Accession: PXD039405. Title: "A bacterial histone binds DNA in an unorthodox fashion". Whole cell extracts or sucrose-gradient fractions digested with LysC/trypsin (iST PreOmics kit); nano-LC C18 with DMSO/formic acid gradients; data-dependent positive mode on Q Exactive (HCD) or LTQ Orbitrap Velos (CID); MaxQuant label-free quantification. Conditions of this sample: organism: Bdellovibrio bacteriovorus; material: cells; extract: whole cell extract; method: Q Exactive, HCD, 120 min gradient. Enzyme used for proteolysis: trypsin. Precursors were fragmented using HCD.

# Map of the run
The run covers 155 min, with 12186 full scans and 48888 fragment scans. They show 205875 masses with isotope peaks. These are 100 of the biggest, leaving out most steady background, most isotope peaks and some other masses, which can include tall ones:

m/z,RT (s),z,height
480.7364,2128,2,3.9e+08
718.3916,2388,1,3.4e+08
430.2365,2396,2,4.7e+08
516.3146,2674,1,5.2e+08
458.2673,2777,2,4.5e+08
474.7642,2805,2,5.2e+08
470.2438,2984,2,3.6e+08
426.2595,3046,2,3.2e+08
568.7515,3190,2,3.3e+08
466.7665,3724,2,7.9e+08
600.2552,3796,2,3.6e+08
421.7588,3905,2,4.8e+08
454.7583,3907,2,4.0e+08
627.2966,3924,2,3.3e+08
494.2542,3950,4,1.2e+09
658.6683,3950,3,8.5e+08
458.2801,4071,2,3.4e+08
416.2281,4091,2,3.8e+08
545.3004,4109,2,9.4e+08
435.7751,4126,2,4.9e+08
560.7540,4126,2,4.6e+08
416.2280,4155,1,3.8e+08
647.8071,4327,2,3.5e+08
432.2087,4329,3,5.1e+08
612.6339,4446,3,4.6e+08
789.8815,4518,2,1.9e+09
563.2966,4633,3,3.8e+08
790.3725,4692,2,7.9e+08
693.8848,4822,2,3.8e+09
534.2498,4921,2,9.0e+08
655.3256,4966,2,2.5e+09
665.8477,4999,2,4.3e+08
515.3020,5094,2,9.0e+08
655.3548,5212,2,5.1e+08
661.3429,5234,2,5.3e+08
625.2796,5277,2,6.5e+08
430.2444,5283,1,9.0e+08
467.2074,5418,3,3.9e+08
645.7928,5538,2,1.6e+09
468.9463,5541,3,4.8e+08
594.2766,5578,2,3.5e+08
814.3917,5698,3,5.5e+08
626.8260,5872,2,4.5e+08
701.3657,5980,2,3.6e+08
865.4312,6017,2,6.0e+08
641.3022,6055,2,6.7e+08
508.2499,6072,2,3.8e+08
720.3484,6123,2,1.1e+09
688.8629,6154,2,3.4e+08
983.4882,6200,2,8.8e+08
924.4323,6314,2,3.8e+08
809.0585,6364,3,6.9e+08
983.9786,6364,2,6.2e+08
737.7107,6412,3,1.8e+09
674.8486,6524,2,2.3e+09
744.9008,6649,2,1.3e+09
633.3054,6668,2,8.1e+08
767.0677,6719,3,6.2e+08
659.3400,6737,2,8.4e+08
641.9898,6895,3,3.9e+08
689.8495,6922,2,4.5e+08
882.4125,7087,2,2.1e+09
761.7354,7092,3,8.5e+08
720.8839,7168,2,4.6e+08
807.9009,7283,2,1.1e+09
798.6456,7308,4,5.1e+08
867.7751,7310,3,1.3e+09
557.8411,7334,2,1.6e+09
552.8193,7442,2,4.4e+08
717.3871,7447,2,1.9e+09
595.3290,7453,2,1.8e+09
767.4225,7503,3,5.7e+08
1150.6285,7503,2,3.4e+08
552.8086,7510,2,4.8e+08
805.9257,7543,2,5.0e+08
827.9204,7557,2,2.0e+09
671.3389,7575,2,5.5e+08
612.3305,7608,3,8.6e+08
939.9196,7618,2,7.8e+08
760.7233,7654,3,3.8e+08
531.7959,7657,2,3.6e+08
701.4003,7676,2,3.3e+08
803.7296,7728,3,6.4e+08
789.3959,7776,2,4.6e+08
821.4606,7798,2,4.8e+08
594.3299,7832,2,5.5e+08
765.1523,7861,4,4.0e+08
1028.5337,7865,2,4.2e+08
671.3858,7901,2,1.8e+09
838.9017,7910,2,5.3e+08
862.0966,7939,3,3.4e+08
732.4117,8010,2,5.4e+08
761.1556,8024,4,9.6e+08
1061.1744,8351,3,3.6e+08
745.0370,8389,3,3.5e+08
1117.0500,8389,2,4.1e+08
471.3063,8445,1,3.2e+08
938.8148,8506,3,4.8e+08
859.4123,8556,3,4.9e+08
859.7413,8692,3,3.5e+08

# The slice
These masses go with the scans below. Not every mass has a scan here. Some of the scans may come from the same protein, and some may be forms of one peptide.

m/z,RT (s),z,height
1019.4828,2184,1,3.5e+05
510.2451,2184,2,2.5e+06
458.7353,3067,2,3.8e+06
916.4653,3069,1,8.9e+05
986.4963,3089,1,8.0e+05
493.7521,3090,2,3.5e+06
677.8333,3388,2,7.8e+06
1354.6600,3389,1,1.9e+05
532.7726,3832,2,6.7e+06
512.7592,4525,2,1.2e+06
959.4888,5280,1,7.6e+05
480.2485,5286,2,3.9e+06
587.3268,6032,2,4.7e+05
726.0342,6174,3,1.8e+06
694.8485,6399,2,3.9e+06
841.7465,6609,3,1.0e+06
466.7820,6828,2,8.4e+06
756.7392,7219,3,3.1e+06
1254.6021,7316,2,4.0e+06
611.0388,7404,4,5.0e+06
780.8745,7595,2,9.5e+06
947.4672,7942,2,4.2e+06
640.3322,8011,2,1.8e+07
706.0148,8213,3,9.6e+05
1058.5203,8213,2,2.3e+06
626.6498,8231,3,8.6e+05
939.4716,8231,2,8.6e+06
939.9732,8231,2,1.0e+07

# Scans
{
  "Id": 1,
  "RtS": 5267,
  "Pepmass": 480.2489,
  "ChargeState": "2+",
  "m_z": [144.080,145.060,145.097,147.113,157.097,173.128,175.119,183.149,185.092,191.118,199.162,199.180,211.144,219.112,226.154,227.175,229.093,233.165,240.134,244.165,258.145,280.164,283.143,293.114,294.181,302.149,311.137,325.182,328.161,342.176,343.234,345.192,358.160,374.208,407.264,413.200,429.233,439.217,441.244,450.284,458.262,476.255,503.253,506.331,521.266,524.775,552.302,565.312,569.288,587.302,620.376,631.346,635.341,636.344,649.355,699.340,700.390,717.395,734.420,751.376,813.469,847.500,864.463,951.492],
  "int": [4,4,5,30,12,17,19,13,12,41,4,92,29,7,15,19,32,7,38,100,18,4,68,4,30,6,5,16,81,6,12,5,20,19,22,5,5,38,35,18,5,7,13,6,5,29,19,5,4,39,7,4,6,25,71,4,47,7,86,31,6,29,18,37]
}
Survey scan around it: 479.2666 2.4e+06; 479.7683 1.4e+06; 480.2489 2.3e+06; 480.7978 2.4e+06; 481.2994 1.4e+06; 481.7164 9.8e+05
Fragment assignments: {"147.113": "y1 +K", "439.217": "y3 +YE", "552.302": "y4 +L", "649.355": "y5 +P", "325.182": "y5^2+", "311.137": "b2 +YF", "258.145": "y2-18", "631.346": "y5-18", "283.143": "a2"}
Leading candidate: YFPLYEK
Reliability: highly likely

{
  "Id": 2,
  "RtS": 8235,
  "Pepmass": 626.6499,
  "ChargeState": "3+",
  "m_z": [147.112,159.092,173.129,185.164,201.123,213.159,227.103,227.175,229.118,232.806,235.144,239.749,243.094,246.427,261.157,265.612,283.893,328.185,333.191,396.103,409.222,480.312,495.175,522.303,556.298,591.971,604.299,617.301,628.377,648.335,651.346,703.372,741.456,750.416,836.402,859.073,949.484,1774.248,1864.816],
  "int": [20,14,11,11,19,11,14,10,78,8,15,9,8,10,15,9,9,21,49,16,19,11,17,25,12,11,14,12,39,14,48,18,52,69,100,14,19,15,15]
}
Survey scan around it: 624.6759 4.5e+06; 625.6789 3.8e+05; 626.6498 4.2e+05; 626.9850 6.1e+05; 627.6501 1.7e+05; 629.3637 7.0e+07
Fragment assignments: {"147.112": "y1 +K", "333.191": "y2 +W", "648.335": "y5 +ESV", "836.402": "y7 +GM", "949.484": "y8 +L", "229.118": "b2 +VE", "328.185": "b3 +V", "556.298": "b5 +LD", "703.372": "b6 +F", "201.123": "a2", "185.164": "internal VL-28", "213.159": "internal VL", "227.103": "internal PE", "159.092": "imm W"}
Leading candidate: VEVLDFPELGMESVWK
Reliability: almost certain

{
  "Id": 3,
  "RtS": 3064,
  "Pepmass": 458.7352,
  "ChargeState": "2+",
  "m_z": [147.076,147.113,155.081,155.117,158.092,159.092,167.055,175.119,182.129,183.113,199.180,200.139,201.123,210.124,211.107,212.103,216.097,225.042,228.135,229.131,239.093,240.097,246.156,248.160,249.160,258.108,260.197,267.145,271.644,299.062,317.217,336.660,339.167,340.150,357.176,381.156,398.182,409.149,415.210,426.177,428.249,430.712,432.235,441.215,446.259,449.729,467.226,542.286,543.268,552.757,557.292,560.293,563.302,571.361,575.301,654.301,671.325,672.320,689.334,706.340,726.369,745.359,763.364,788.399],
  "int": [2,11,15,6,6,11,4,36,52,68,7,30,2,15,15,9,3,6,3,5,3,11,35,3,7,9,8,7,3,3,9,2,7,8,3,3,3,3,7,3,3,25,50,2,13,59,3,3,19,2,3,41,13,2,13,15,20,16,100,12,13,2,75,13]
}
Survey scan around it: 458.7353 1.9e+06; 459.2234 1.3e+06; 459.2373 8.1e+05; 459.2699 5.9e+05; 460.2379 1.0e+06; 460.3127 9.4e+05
Fragment assignments: {"175.119": "y1 +R", "246.156": "y2 +A", "432.235": "y3 +W", "560.293": "y4 +Q", "689.334": "y5 +E", "788.399": "y6 +V", "228.135": "b2 +QV", "357.176": "b3 +E", "158.092": "y1-17", "229.131": "y2-17", "415.210": "y3-17", "542.286": "y4-18", "543.268": "y4-17", "336.660": "y5-17^2+", "210.124": "b2-18", "211.107": "b2-17", "339.167": "b3-18", "340.150": "b3-17", "467.226": "b4-18", "200.139": "a2", "449.729": "precursor-18^2+", "240.097": "internal EQ-18", "258.108": "internal EQ", "159.092": "imm W"}
Leading candidate: QVEQWAR
Reliability: almost certain
Apparently also in the isolation window: GPGMEEGLK/2 at m/z 459.22, with y1 147.113, b2 155.081, b3 212.103, y2 260.197, y3 317.217, y4 446.259, y5 575.301, y6 706.340, y7 763.364

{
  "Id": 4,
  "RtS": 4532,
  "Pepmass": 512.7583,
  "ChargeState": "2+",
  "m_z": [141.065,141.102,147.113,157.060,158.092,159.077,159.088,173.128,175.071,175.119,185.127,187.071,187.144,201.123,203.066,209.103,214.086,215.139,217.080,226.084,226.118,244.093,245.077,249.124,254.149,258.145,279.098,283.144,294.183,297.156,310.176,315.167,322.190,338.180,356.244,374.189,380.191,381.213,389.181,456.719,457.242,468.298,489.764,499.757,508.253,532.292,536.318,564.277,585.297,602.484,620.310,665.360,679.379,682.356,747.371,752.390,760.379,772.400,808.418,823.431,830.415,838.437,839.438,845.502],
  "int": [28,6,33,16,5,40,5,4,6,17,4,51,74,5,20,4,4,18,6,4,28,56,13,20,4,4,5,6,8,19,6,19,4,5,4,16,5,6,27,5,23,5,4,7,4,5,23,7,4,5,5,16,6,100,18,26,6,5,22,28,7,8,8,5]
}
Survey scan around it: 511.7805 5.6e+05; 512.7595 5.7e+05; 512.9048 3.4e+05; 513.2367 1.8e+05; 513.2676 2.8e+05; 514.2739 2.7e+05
Fragment assignments: {"147.113": "y1 +K", "294.183": "y2 +F", "457.242": "y3 +Y", "585.297": "y4 +Q", "682.356": "y5 +P", "838.437": "y7 +GV", "187.071": "b2 +GE", "244.093": "b3 +G", "226.084": "b3-18", "159.077": "a2", "254.149": "internal GVP", "389.181": "internal PQY", "839.438": "y7 isotope"}
Leading candidate: GEGVPQYFK
Reliability: almost certain
Apparently also in the isolation window: SDASETLFR/2 at m/z 513.25, with y1 175.119, b2 203.066, y2 322.190, y4 536.318, y5 665.360, y6 752.390, y7 823.431

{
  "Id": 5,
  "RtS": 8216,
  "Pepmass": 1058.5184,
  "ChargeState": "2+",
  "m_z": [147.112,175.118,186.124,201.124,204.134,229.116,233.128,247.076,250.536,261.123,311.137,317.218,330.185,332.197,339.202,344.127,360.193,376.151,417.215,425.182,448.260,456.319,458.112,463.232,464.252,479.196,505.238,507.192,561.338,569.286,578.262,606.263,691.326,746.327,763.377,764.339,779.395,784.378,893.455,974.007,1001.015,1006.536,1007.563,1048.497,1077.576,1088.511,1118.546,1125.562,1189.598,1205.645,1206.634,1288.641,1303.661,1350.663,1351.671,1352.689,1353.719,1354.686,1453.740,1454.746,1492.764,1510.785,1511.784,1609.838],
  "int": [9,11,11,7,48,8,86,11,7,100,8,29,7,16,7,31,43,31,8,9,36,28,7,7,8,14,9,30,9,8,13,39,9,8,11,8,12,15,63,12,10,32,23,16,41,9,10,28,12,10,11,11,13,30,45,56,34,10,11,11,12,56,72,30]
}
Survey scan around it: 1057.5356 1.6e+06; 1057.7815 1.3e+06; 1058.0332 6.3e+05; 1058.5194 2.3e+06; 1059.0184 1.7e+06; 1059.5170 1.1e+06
Fragment assignments: {"147.112": "y1 +K", "204.134": "y2 +G", "317.218": "y3 +L", "448.260": "y4 +M", "561.338": "y5 +I", "893.455": "y9", "1006.536": "y10 +L", "1077.576": "y11 +A", "1205.645": "y12 +Q", "1352.689": "y13 +F", "1453.740": "y14 +T", "1510.785": "y15 +G", "1609.838": "y16 +V", "247.076": "b2 +MD", "344.127": "b3 +P", "507.192": "b4 +Y", "606.263": "b5 +V", "764.339": "b7 +GT", "186.124": "y2-18", "1492.764": "y15-18", "746.327": "b7-18", "479.196": "a4", "578.262": "a5", "233.128": "internal PY-28", "261.123": "internal PY", "360.193": "internal PYV", "376.151": "internal DPY", "417.215": "internal PYVG", "1454.746": "y14 isotope", "1511.784": "y15 isotope"}
Leading candidate: MDPYVGTFQALGGSMIMLGK
Reliability: almost certain

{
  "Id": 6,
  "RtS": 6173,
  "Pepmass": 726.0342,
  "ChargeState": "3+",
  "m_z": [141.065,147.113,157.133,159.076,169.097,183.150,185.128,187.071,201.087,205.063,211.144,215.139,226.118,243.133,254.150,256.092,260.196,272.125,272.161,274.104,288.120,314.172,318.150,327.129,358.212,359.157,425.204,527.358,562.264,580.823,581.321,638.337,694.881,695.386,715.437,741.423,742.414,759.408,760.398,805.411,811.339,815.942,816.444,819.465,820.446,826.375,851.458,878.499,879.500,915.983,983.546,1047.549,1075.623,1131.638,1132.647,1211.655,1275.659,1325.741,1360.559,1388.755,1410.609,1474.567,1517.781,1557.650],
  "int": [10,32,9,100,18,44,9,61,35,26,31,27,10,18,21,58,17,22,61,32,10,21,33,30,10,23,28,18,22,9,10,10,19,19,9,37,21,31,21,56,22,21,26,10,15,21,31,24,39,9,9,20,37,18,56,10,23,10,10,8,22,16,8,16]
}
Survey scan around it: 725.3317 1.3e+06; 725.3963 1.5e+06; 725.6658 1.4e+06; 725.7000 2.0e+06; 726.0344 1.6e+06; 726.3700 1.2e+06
Fragment assignments: {"147.113": "y1 +K", "260.196": "y2 +L", "805.411": "y7", "1047.549": "y9 +NK", "580.823": "y10^2+ +L", "1275.659": "y11 +D", "638.337": "y11^2+", "1388.755": "y12 +I", "694.881": "y12^2+", "1517.781": "y13 +E", "759.408": "y13^2+", "815.942": "y14^2+ +I", "851.458": "y15^2+ +A", "915.983": "y16^2+ +E", "187.071": "b2 +DA", "274.104": "b3 +S", "272.161": "y5-18^2+", "819.465": "y15-64^2+", "256.092": "b3-18", "327.129": "b4-18", "159.076": "a2", "157.133": "internal AI-28", "185.128": "internal AI", "201.087": "internal AE", "215.139": "internal TL", "243.133": "internal IE", "272.125": "internal AEA", "288.120": "internal SAE", "314.172": "internal EAI", "359.157": "internal ASAE", "581.321": "y10^2+ isotope", "695.386": "y12^2+ isotope", "816.444": "y14^2+ isotope"}
Leading candidate: DASAEAIEIDLNKPM[+15.9949]AETLK via the M+1 peak
Reliability: almost certain

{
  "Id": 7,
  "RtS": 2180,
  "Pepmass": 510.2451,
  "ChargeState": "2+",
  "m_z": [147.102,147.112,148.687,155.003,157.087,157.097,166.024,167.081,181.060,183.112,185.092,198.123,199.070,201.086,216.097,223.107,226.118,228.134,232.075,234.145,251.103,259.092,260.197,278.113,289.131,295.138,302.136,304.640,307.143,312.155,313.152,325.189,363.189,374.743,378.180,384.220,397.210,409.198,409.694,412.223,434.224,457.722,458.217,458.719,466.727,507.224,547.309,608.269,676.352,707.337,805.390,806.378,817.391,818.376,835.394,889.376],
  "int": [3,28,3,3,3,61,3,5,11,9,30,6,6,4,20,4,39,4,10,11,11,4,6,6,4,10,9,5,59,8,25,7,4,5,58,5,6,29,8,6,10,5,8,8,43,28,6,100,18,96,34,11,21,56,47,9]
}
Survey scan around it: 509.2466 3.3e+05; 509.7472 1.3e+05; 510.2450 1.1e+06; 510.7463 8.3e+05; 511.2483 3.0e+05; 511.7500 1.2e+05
Fragment assignments: {"147.112": "y1 +K", "307.143": "y2 +C[+57.0215]", "378.180": "y3 +A", "507.224": "y4 +E", "608.269": "y5 +T", "304.640": "y5^2+", "707.337": "y6 +V", "835.394": "y7 +Q", "466.727": "y8^2+ +P", "185.092": "b2 +SP", "313.152": "b3 +Q", "412.223": "b4 +V", "289.131": "y2-18", "817.391": "y7-18", "818.376": "y7-17", "409.198": "y7-18^2+", "409.694": "y7-17^2+", "457.722": "y8-18^2+", "458.217": "y8-17^2+", "167.081": "b2-18", "295.138": "b3-18", "157.097": "a2", "198.123": "internal PQ-28", "201.086": "internal EA", "226.118": "internal PQ", "228.134": "internal QV", "232.075": "internal AC[+57.0215]", "302.136": "internal TEA", "325.189": "internal PQV", "458.719": "y8-17^2+ isotope"}
Leading candidate: SPQVTEAC[+57.0215]K
Reliability: almost certain
Apparently also in the isolation window: SQEEIAESK/2 at m/z 510.75, with b2 216.097, y2 234.145, y3 363.189, y4 434.224, y5 547.309, y6 676.352, y7 805.390

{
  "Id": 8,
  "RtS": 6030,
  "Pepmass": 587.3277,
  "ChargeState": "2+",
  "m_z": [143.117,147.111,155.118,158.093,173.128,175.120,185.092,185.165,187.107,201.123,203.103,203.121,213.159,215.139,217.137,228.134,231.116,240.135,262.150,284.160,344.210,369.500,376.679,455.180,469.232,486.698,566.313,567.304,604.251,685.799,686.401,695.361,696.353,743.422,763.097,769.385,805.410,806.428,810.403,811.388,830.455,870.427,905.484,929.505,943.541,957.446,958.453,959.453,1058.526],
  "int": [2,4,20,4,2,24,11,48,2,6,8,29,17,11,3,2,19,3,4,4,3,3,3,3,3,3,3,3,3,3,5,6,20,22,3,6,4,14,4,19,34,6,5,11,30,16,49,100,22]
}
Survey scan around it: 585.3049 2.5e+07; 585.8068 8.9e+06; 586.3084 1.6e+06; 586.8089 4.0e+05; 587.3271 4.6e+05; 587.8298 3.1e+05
Fragment assignments: {"175.120": "y1 +R", "686.401": "y6", "743.422": "y7 +G", "830.455": "y8 +S", "943.541": "y9 +L", "231.116": "b2 +VM", "158.093": "y1-17", "203.121": "a2"}
Leading candidate: VMLSGPMIVAR
Reliability: almost certain

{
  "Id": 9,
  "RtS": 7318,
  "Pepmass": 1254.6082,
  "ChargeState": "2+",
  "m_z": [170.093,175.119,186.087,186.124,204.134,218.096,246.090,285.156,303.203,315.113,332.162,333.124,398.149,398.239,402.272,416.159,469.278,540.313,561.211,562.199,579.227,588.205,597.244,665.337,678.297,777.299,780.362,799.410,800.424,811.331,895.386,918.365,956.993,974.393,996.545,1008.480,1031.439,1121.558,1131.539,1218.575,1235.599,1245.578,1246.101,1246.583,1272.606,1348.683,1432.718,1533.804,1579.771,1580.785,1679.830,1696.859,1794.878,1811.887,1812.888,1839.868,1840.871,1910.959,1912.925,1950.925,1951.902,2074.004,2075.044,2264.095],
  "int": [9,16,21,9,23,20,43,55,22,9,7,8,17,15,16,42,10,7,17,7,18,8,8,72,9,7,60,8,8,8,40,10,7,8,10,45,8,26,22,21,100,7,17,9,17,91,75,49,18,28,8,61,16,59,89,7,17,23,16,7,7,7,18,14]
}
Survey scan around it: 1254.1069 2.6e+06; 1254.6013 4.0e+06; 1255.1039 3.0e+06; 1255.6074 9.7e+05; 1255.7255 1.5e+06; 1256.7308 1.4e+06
Fragment assignments: {"204.134": "y2 +GK", "303.203": "y3 +V", "402.272": "y4 +V", "1432.718": "y14", "1579.771": "y15 +F", "1839.868": "y17 +ME", "186.087": "b2 +NA", "285.156": "b3 +V", "398.239": "b4 +I", "469.278": "b5 +A", "540.313": "b6 +A", "186.124": "y2-18", "1246.101": "precursor-17^2+", "1580.785": "y15 isotope"}
Leading candidate: NAVIAAQ[+0.9840]MEFPSC[+57.0215]QDTGTAIVVGK
Reliability: about even
Other contenders: NAVIAAQMEFPSC[+57.0215]QDTGTAIVVGK via the M+1 peak - less likely

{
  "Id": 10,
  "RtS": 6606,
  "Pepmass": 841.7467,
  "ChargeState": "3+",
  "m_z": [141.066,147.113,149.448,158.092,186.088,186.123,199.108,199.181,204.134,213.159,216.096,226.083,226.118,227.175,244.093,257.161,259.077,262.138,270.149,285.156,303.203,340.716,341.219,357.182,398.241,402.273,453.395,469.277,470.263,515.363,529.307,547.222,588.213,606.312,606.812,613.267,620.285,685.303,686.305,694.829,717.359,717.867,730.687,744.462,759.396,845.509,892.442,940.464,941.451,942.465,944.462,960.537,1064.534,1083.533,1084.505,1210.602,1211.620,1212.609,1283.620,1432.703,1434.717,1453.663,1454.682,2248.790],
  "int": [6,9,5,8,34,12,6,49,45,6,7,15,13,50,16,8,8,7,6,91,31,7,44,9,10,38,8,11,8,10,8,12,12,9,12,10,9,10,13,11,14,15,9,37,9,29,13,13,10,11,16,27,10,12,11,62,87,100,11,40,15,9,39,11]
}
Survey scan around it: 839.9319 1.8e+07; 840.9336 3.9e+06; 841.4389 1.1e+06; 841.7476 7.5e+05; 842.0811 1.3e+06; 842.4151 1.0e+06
Fragment assignments: {"147.113": "y1 +K", "204.134": "y2 +G", "303.203": "y3 +V", "402.273": "y4 +V", "744.462": "y8", "845.509": "y9 +T", "960.537": "y10 +D", "1432.703": "y14", "186.088": "b2 +NA", "285.156": "b3 +V", "398.241": "b4 +I", "469.277": "b5 +A", "186.123": "y2-18", "158.092": "a2", "257.161": "a3", "588.213": "internal PSC[+57.0215]QD"}
Leading candidate: NAVIAAQM[+15.9949]EFPSC[+57.0215]QDTGTAIVVGK
Reliability: almost certain

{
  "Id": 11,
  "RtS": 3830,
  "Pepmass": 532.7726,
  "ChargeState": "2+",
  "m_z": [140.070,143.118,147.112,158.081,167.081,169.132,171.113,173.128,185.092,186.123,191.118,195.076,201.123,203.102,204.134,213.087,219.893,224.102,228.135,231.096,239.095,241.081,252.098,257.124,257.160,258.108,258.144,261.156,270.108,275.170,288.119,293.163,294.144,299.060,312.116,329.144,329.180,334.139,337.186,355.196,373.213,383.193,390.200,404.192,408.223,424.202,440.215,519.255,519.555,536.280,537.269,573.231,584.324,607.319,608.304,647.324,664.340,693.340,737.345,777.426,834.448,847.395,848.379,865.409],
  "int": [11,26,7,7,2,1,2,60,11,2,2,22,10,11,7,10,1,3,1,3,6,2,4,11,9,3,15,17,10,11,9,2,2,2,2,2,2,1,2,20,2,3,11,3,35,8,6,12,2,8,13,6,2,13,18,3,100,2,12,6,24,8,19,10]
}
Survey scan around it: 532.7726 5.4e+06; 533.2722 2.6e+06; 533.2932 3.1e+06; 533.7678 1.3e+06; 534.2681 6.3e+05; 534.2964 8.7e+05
Fragment assignments: {"147.112": "y1 +K", "204.134": "y2 +G", "261.156": "y3 +G", "408.223": "y4 +F", "536.280": "y5 +Q", "607.319": "y6 +A", "664.340": "y7 +G", "777.426": "y8 +I", "834.448": "y9 +G", "231.096": "b2 +ET", "288.119": "b3 +G", "186.123": "y2-18", "519.255": "y5-17", "213.087": "b2-18", "270.108": "b3-18", "383.193": "b4-18", "440.215": "b5-18", "203.102": "a2", "143.118": "internal GI-28", "171.113": "internal GI", "228.135": "internal GIG", "257.124": "internal GAQ", "329.180": "internal TGIG", "404.192": "internal GAQF"}
Leading candidate: ETGIGAQFGGK
Reliability: almost certain

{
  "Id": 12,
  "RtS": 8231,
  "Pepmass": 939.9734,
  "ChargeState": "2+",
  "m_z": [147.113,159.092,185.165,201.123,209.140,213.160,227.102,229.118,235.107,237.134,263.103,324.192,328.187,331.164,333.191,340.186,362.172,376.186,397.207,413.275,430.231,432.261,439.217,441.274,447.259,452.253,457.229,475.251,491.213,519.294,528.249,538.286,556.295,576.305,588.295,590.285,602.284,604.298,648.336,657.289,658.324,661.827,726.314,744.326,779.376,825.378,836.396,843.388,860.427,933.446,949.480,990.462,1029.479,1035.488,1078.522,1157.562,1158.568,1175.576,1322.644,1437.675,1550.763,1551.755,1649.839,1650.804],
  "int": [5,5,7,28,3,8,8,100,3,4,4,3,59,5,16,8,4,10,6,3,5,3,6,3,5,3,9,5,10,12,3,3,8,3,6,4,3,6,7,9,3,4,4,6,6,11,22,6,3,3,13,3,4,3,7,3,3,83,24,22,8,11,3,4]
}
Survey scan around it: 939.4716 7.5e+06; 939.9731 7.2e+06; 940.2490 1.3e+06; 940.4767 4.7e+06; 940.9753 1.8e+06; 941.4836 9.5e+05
Fragment assignments: {"147.113": "y1 +K", "333.191": "y2 +W", "432.261": "y3 +V", "519.294": "y4 +S", "648.336": "y5 +E", "779.376": "y6 +M", "836.396": "y7 +G", "949.480": "y8 +L", "475.251": "y8^2+", "1078.522": "y9 +E", "1175.576": "y10 +P", "588.295": "y10^2+", "1322.644": "y11 +F", "661.827": "y11^2+", "1437.675": "y12 +D", "1550.763": "y13 +L", "1649.839": "y14 +V", "229.118": "b2 +VE", "328.187": "b3 +V", "441.274": "b4 +L", "556.295": "b5 +D", "1157.562": "y10-18", "538.286": "b5-18", "201.123": "a2", "413.275": "a4", "185.165": "internal VL-28", "213.160": "internal VL", "227.102": "internal PE", "235.107": "internal DF-28", "263.103": "internal DF", "340.186": "internal PEL", "376.186": "internal LDF", "397.207": "internal PELG", "457.229": "internal EVLD", "528.249": "internal PELGM", "657.289": "internal PELGME", "159.092": "imm W", "1158.568": "y10-18 isotope", "1551.755": "y13 isotope"}
Leading candidate: VEVLDFPELGMESVWK via the M+1 peak
Reliability: almost certain

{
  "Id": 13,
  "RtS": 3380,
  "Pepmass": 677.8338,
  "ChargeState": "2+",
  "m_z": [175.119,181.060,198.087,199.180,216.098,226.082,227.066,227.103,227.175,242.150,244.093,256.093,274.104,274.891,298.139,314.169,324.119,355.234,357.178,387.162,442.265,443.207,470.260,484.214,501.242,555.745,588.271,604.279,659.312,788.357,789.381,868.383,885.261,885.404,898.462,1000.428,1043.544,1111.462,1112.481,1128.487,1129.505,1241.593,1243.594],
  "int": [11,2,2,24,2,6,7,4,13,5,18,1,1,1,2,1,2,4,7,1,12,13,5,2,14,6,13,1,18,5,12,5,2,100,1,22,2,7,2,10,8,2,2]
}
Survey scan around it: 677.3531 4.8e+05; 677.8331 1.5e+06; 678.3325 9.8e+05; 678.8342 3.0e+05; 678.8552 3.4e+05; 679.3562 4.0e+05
Fragment assignments: {"175.119": "y1 +R", "501.242": "y4 +PND", "588.271": "y5 +S", "659.312": "y6 +A", "788.357": "y7 +E", "885.404": "y8 +P", "443.207": "y8^2+", "1000.428": "y9 +D", "1128.487": "y10 +Q", "1241.593": "y11 +L", "227.175": "b2 +IL", "355.234": "b3 +Q", "470.260": "b4 +D", "387.162": "y3-17", "484.214": "y4-17", "868.383": "y8-17", "1111.462": "y10-17", "555.745": "y10-18^2+", "199.180": "a2", "442.265": "a4", "216.098": "internal QD-28", "227.103": "internal PE", "242.150": "internal LQ", "244.093": "internal QD", "298.139": "internal PEA", "357.178": "internal LQD"}
Leading candidate: ILQDPEASPNDR
Reliability: almost certain

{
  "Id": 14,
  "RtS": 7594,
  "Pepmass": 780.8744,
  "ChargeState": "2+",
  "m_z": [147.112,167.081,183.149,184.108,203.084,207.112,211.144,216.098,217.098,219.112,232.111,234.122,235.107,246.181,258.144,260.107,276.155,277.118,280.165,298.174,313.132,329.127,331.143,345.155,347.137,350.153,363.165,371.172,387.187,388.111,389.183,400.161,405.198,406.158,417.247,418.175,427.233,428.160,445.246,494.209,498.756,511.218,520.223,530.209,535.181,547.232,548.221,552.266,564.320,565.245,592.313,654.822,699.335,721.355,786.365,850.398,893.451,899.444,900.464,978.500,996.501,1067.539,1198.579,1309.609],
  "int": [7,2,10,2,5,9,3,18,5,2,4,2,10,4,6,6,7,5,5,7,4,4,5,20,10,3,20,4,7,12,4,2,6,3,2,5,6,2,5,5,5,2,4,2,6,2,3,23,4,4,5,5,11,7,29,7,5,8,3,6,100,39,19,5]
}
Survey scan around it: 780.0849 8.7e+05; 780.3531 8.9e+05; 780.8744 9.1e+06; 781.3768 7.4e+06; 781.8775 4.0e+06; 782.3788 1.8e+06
Fragment assignments: {"147.112": "y1 +K", "276.155": "y2 +E", "405.198": "y3 +E", "552.266": "y4 +F", "699.335": "y5 +F", "786.365": "y6 +S", "899.444": "y7 +I", "996.501": "y8 +P", "498.756": "y8^2+", "1067.539": "y9 +A", "1198.579": "y10 +M", "235.107": "b2 +FS", "363.165": "b3 +Q", "494.209": "b4 +M", "565.245": "b5 +A", "258.144": "y2-18", "387.187": "y3-18", "1309.609": "y11-17", "654.822": "y11-18^2+", "217.098": "b2-18", "345.155": "b3-18", "547.232": "b5-18", "548.221": "b5-17", "207.112": "a2", "183.149": "internal PI-28", "203.084": "internal MA", "211.144": "internal PI", "216.098": "internal SQ", "232.111": "internal QM-28", "260.107": "internal QM", "277.118": "internal FE", "280.165": "internal PIS-18", "298.174": "internal PIS", "329.127": "internal SQM-18", "331.143": "internal QMA", "347.137": "internal SQM", "406.158": "internal FEE", "418.175": "internal SQMA", "445.246": "internal PISF", "511.218": "internal SFFE", "592.313": "internal PISFF", "721.355": "internal PISFFE"}
Leading candidate: FSQMAPISFFEEK
Reliability: almost certain

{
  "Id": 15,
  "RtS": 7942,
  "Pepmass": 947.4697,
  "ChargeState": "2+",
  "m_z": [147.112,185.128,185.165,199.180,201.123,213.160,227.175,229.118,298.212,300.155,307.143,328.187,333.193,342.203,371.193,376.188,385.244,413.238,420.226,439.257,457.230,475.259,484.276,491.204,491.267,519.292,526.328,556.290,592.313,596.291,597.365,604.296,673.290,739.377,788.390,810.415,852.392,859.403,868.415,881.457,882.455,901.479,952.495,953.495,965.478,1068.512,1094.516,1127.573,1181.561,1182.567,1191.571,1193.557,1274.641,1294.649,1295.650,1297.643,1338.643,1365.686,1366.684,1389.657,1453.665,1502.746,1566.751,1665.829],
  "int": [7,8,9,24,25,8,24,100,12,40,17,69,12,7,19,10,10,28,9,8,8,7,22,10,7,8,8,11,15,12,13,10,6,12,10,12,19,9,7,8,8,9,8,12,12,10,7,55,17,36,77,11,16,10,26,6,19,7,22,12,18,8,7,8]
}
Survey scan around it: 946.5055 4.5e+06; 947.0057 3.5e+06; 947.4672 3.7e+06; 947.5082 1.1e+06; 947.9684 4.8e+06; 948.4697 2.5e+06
Compared with scan 2, the neutral mass is about 16.00 Da heavier. The peaks in common include that scan's b2, b3, y1 and y2. Moved by the same mass: that scan's y7 to 852.392, y8 to 965.478.
Fragment assignments: {"147.112": "y1 +K", "333.193": "y2 +W", "519.292": "y4 +SV", "852.392": "y7 +GM[+15.9949]E", "965.478": "y8 +L", "1094.516": "y9 +E", "1191.571": "y10 +P", "596.291": "y10^2+", "1338.643": "y11 +F", "1453.665": "y12 +D", "1566.751": "y13 +L", "1665.829": "y14 +V", "229.118": "b2 +VE", "328.187": "b3 +V", "788.390": "y7-64", "901.479": "y8-64", "1127.573": "y10-64", "1274.641": "y11-64", "1502.746": "y13-64", "201.123": "a2", "300.155": "internal ELG", "342.203": "internal EVL", "376.188": "internal LDF", "457.230": "internal EVLD", "475.259": "internal VLDF", "673.290": "internal PELGM[+15.9949]E"}
Leading candidate: VEVLDFPELGM[+15.9949]ESVWK
Reliability: almost certain
Apparently also in the isolation window: ILADLAINDAAAFTALC[+57.0215]K/2 at m/z 946.00, with b2 227.175, b3 298.212, y2 307.143, b4 413.238, y3 420.226, y4 491.267, y5 592.313, b6 597.365, y6 739.377, y7 810.415, y8 881.457, y9 952.495, y11 1181.561, y12 1294.649, y13 1365.686

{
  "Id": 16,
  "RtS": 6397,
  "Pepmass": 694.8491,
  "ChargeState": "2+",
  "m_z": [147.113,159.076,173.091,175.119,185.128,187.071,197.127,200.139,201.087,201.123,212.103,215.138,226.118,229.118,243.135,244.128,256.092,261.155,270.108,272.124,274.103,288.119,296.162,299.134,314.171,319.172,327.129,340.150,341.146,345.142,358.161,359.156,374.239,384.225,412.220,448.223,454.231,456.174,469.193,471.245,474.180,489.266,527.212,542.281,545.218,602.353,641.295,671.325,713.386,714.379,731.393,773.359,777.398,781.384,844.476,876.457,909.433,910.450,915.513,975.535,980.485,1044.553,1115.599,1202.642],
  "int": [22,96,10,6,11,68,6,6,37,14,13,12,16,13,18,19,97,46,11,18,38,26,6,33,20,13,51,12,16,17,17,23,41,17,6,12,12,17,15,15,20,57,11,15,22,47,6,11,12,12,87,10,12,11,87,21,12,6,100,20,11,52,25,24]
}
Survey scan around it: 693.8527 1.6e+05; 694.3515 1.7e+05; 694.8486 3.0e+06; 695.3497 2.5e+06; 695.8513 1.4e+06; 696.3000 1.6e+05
Fragment assignments: {"147.113": "y1 +K", "261.155": "y2 +N", "374.239": "y3 +L", "489.266": "y4 +D", "602.353": "y5 +I", "731.393": "y6 +E", "844.476": "y7 +I", "915.513": "y8 +A", "1044.553": "y9 +E", "1115.599": "y10 +A", "187.071": "b2 +DA", "274.103": "b3 +S", "345.142": "b4 +A", "474.180": "b5 +E", "545.218": "b6 +A", "244.128": "y2-17", "713.386": "y6-18", "256.092": "b3-18", "327.129": "b4-18", "456.174": "b5-18", "527.212": "b6-18", "159.076": "a2", "173.091": "internal AE-28", "185.128": "internal AI", "201.087": "internal AE", "201.123": "internal ID-28", "215.138": "internal IE-28", "229.118": "internal ID", "243.135": "internal IE", "270.108": "internal SAE-18", "272.124": "internal AEA", "288.119": "internal SAE", "296.162": "internal EAI-18", "314.171": "internal EAI", "340.150": "internal EID-18", "358.161": "internal EID", "359.156": "internal ASAE", "471.245": "internal IEID"}
Leading candidate: DASAEAIEIDLNK
Reliability: almost certain

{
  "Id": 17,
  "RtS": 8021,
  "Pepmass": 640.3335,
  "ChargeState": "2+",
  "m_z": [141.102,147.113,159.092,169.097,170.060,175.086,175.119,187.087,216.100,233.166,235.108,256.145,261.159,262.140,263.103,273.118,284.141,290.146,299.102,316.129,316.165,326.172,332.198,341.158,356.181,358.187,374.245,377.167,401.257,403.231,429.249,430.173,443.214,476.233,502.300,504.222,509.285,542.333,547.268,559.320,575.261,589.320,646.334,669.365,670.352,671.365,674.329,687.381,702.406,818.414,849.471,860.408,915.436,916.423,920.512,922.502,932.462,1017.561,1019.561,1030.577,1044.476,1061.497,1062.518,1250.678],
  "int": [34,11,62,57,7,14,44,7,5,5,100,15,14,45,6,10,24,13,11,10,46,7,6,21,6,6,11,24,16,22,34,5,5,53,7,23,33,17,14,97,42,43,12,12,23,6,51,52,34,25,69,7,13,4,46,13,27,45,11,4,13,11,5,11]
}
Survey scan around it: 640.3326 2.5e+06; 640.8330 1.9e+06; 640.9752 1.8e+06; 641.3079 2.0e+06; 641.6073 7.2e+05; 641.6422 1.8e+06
Fragment assignments: {"147.113": "y1 +K", "262.140": "y2 +D", "377.167": "y3 +D", "476.233": "y4 +V", "589.320": "y5 +I", "702.406": "y6 +I", "849.471": "y7 +F", "920.512": "y8 +A", "1017.561": "y9 +P", "509.285": "y9^2+", "263.103": "b2 +DF", "235.108": "a2", "316.165": "internal FPA", "332.198": "internal AFI", "374.245": "internal FII", "429.249": "internal PAFI", "443.214": "internal IVDD", "542.333": "internal PAFII"}
Leading candidate: DFPAFIIVDDK
Reliability: almost certain

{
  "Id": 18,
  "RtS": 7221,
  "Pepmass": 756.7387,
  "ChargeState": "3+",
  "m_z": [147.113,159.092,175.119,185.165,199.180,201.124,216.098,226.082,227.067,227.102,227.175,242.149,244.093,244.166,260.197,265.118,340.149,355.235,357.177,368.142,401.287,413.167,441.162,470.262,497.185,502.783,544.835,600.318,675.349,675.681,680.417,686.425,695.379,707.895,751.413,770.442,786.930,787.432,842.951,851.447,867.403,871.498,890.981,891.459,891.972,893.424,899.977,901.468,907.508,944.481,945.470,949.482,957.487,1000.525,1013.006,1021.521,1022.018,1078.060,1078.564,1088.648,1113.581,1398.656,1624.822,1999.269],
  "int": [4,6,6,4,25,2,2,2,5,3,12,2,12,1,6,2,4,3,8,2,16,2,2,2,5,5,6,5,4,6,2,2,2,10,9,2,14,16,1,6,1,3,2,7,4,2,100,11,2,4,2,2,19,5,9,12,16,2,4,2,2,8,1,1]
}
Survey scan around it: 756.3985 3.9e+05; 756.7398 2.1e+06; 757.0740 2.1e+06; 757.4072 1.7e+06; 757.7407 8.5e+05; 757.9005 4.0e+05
Compared with scan 13, the neutral mass is about 913.54 Da heavier. Recurring here: scan 13's b2, b3, b4 and y1. Shifted by that mass, divided by the ion's charge: that scan's y8^2+ to 899.977 (y16^2+ here).
Fragment assignments: {"175.119": "y1 +R", "401.287": "y3 +LL", "686.425": "y6 +AVD", "1088.648": "y9 +RFV", "544.835": "y9^2+", "707.895": "y12^2+ +PND", "751.413": "y13^2+ +S", "786.930": "y14^2+ +A", "851.447": "y15^2+ +E", "899.977": "y16^2+ +P", "957.487": "y17^2+ +D", "1021.521": "y18^2+ +Q", "1078.060": "y19^2+ +L", "227.175": "b2 +IL", "355.235": "b3 +Q", "470.262": "b4 +D", "890.981": "y16-18^2+", "891.459": "y16-17^2+", "1013.006": "y18-17^2+", "199.180": "a2", "216.098": "internal QD-28", "227.102": "internal PE", "242.149": "internal LQ", "244.093": "internal QD", "357.177": "internal LQD", "413.167": "internal DPEA", "787.432": "y14^2+ isotope", "1022.018": "y18^2+ isotope", "1078.564": "y19^2+ isotope"}
Leading candidate: ILQDPEASPNDRFVAVDLLR
Reliability: almost certain

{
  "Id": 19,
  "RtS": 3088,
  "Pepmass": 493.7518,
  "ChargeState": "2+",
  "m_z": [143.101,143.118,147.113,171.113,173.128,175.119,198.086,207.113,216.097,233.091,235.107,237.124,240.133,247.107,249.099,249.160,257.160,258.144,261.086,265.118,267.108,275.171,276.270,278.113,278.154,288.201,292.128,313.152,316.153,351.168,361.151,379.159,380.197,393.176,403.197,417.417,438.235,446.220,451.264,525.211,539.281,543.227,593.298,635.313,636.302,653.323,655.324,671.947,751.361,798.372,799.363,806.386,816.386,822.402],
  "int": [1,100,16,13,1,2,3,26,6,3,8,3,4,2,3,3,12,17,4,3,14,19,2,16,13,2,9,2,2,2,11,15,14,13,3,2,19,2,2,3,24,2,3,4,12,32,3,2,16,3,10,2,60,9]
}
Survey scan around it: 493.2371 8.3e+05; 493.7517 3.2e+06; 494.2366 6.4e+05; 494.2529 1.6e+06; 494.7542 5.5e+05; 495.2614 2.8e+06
Fragment assignments: {"147.113": "y1 +K", "275.171": "y2 +Q", "438.235": "y3 +Y", "539.281": "y4 +T", "653.323": "y5 +N", "816.386": "y6 +Y", "171.113": "b2 +GI", "257.160": "y2-18", "258.144": "y2-17", "635.313": "y5-18", "636.302": "y5-17", "798.372": "y6-18", "799.363": "y6-17", "143.118": "a2", "198.086": "internal NT-18", "216.097": "internal NT", "237.124": "internal TY-28", "247.107": "internal TY-18", "265.118": "internal TY", "278.113": "internal YN", "292.128": "internal YQ", "361.151": "internal YNT-18", "379.159": "internal YNT", "393.176": "internal TYQ"}
Leading candidate: GIYNTYQK
Reliability: almost certain

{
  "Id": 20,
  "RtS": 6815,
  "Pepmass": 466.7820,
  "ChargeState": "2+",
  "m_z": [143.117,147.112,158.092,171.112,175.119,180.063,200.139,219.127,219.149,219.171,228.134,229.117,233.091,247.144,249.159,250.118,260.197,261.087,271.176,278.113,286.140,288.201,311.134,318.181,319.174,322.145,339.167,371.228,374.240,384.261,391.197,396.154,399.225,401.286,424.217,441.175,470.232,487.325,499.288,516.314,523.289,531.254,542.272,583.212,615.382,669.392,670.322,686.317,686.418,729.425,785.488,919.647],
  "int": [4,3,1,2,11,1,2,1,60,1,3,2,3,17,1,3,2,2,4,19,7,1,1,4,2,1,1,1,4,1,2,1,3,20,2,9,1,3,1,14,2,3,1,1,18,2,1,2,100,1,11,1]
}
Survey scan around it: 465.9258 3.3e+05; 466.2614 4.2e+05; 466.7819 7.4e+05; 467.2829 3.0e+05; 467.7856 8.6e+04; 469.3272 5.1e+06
Relative to scan 18, the neutral mass is about 1335.64 Da lighter. Recurring here: that scan's y1, y3 and y6.
Fragment assignments: {"175.119": "y1 +R", "288.201": "y2 +L", "401.286": "y3 +L", "516.314": "y4 +D", "615.382": "y5 +V", "686.418": "y6 +A", "785.488": "y7 +V", "247.144": "b2 +FV", "318.181": "b3 +A", "158.092": "y1-17", "271.176": "y2-17", "384.261": "y3-17", "499.288": "y4-17", "669.392": "y6-17", "219.149": "a2", "143.117": "internal VA-28", "171.112": "internal VA", "229.117": "internal DL", "286.140": "internal AVD", "399.225": "internal AVDL"}
Leading candidate: FVAVDLLR
Reliability: almost certain
Apparently also in the isolation window: YNYLINQLNIK/3 at m/z 465.93, with y1 147.112, y2 260.197, b2 278.113, y3 374.240, b3 441.175, y4 487.325, y6 729.425

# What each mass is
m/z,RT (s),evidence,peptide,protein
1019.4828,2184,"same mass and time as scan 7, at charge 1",SPQVTEAC[+57.0215]K,fumB
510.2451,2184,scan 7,SPQVTEAC[+57.0215]K,fumB
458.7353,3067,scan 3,QVEQWAR,fumB
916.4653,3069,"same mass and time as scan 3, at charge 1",QVEQWAR,fumB
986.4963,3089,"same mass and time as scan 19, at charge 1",GIYNTYQK,fumB
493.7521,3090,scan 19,GIYNTYQK,fumB
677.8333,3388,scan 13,ILQDPEASPNDR,fumB
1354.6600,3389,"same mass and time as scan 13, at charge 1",ILQDPEASPNDR,fumB
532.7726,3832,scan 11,ETGIGAQFGGK,fumB
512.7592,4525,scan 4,GEGVPQYFK,fumB
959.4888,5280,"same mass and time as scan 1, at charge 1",YFPLYEK,fumB
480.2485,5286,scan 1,YFPLYEK,fumB
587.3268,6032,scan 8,VMLSGPMIVAR,fumB
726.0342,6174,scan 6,DASAEAIEIDLNKPM[+15.9949]AETLK via the M+1 peak,fumB
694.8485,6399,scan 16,DASAEAIEIDLNK,fumB
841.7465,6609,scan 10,NAVIAAQM[+15.9949]EFPSC[+57.0215]QDTGTAIVVGK,fumB
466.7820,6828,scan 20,FVAVDLLR,fumB
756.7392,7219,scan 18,ILQDPEASPNDRFVAVDLLR,fumB
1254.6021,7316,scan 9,NAVIAAQ[+0.9840]MEFPSC[+57.0215]QDTGTAIVVGK (uncertain),fumB
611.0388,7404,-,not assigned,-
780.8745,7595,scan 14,FSQMAPISFFEEK,fumB
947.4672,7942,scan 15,VEVLDFPELGM[+15.9949]ESVWK,fumB
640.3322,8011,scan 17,DFPAFIIVDDK,fumB (or a close relative)
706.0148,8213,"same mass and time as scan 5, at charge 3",MDPYVGTFQALGGSMIMLGK,fumB
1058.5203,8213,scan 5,MDPYVGTFQALGGSMIMLGK,fumB
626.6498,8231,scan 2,VEVLDFPELGMESVWK,fumB
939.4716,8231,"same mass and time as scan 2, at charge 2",VEVLDFPELGMESVWK,fumB
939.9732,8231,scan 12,VEVLDFPELGMESVWK via the M+1 peak,fumB

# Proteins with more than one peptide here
- Scans 1, 2, 3, 4, 5, 6, 7, 8, 9, 10, 11, 12, 13, 14, 15, 16, 17, 18, 19 and 20: 17 peptides of Fumarate hydratase class I (fumB, Q6ML67). These scans cover residues 78-84, 143-186, 204-211, 216-228, 345-362, 422-441, 452-462, 476-484, 513-532, 536-544, 569-584 and 589-599 of its 611 residues. 1 of the peptides could also come from a close relative.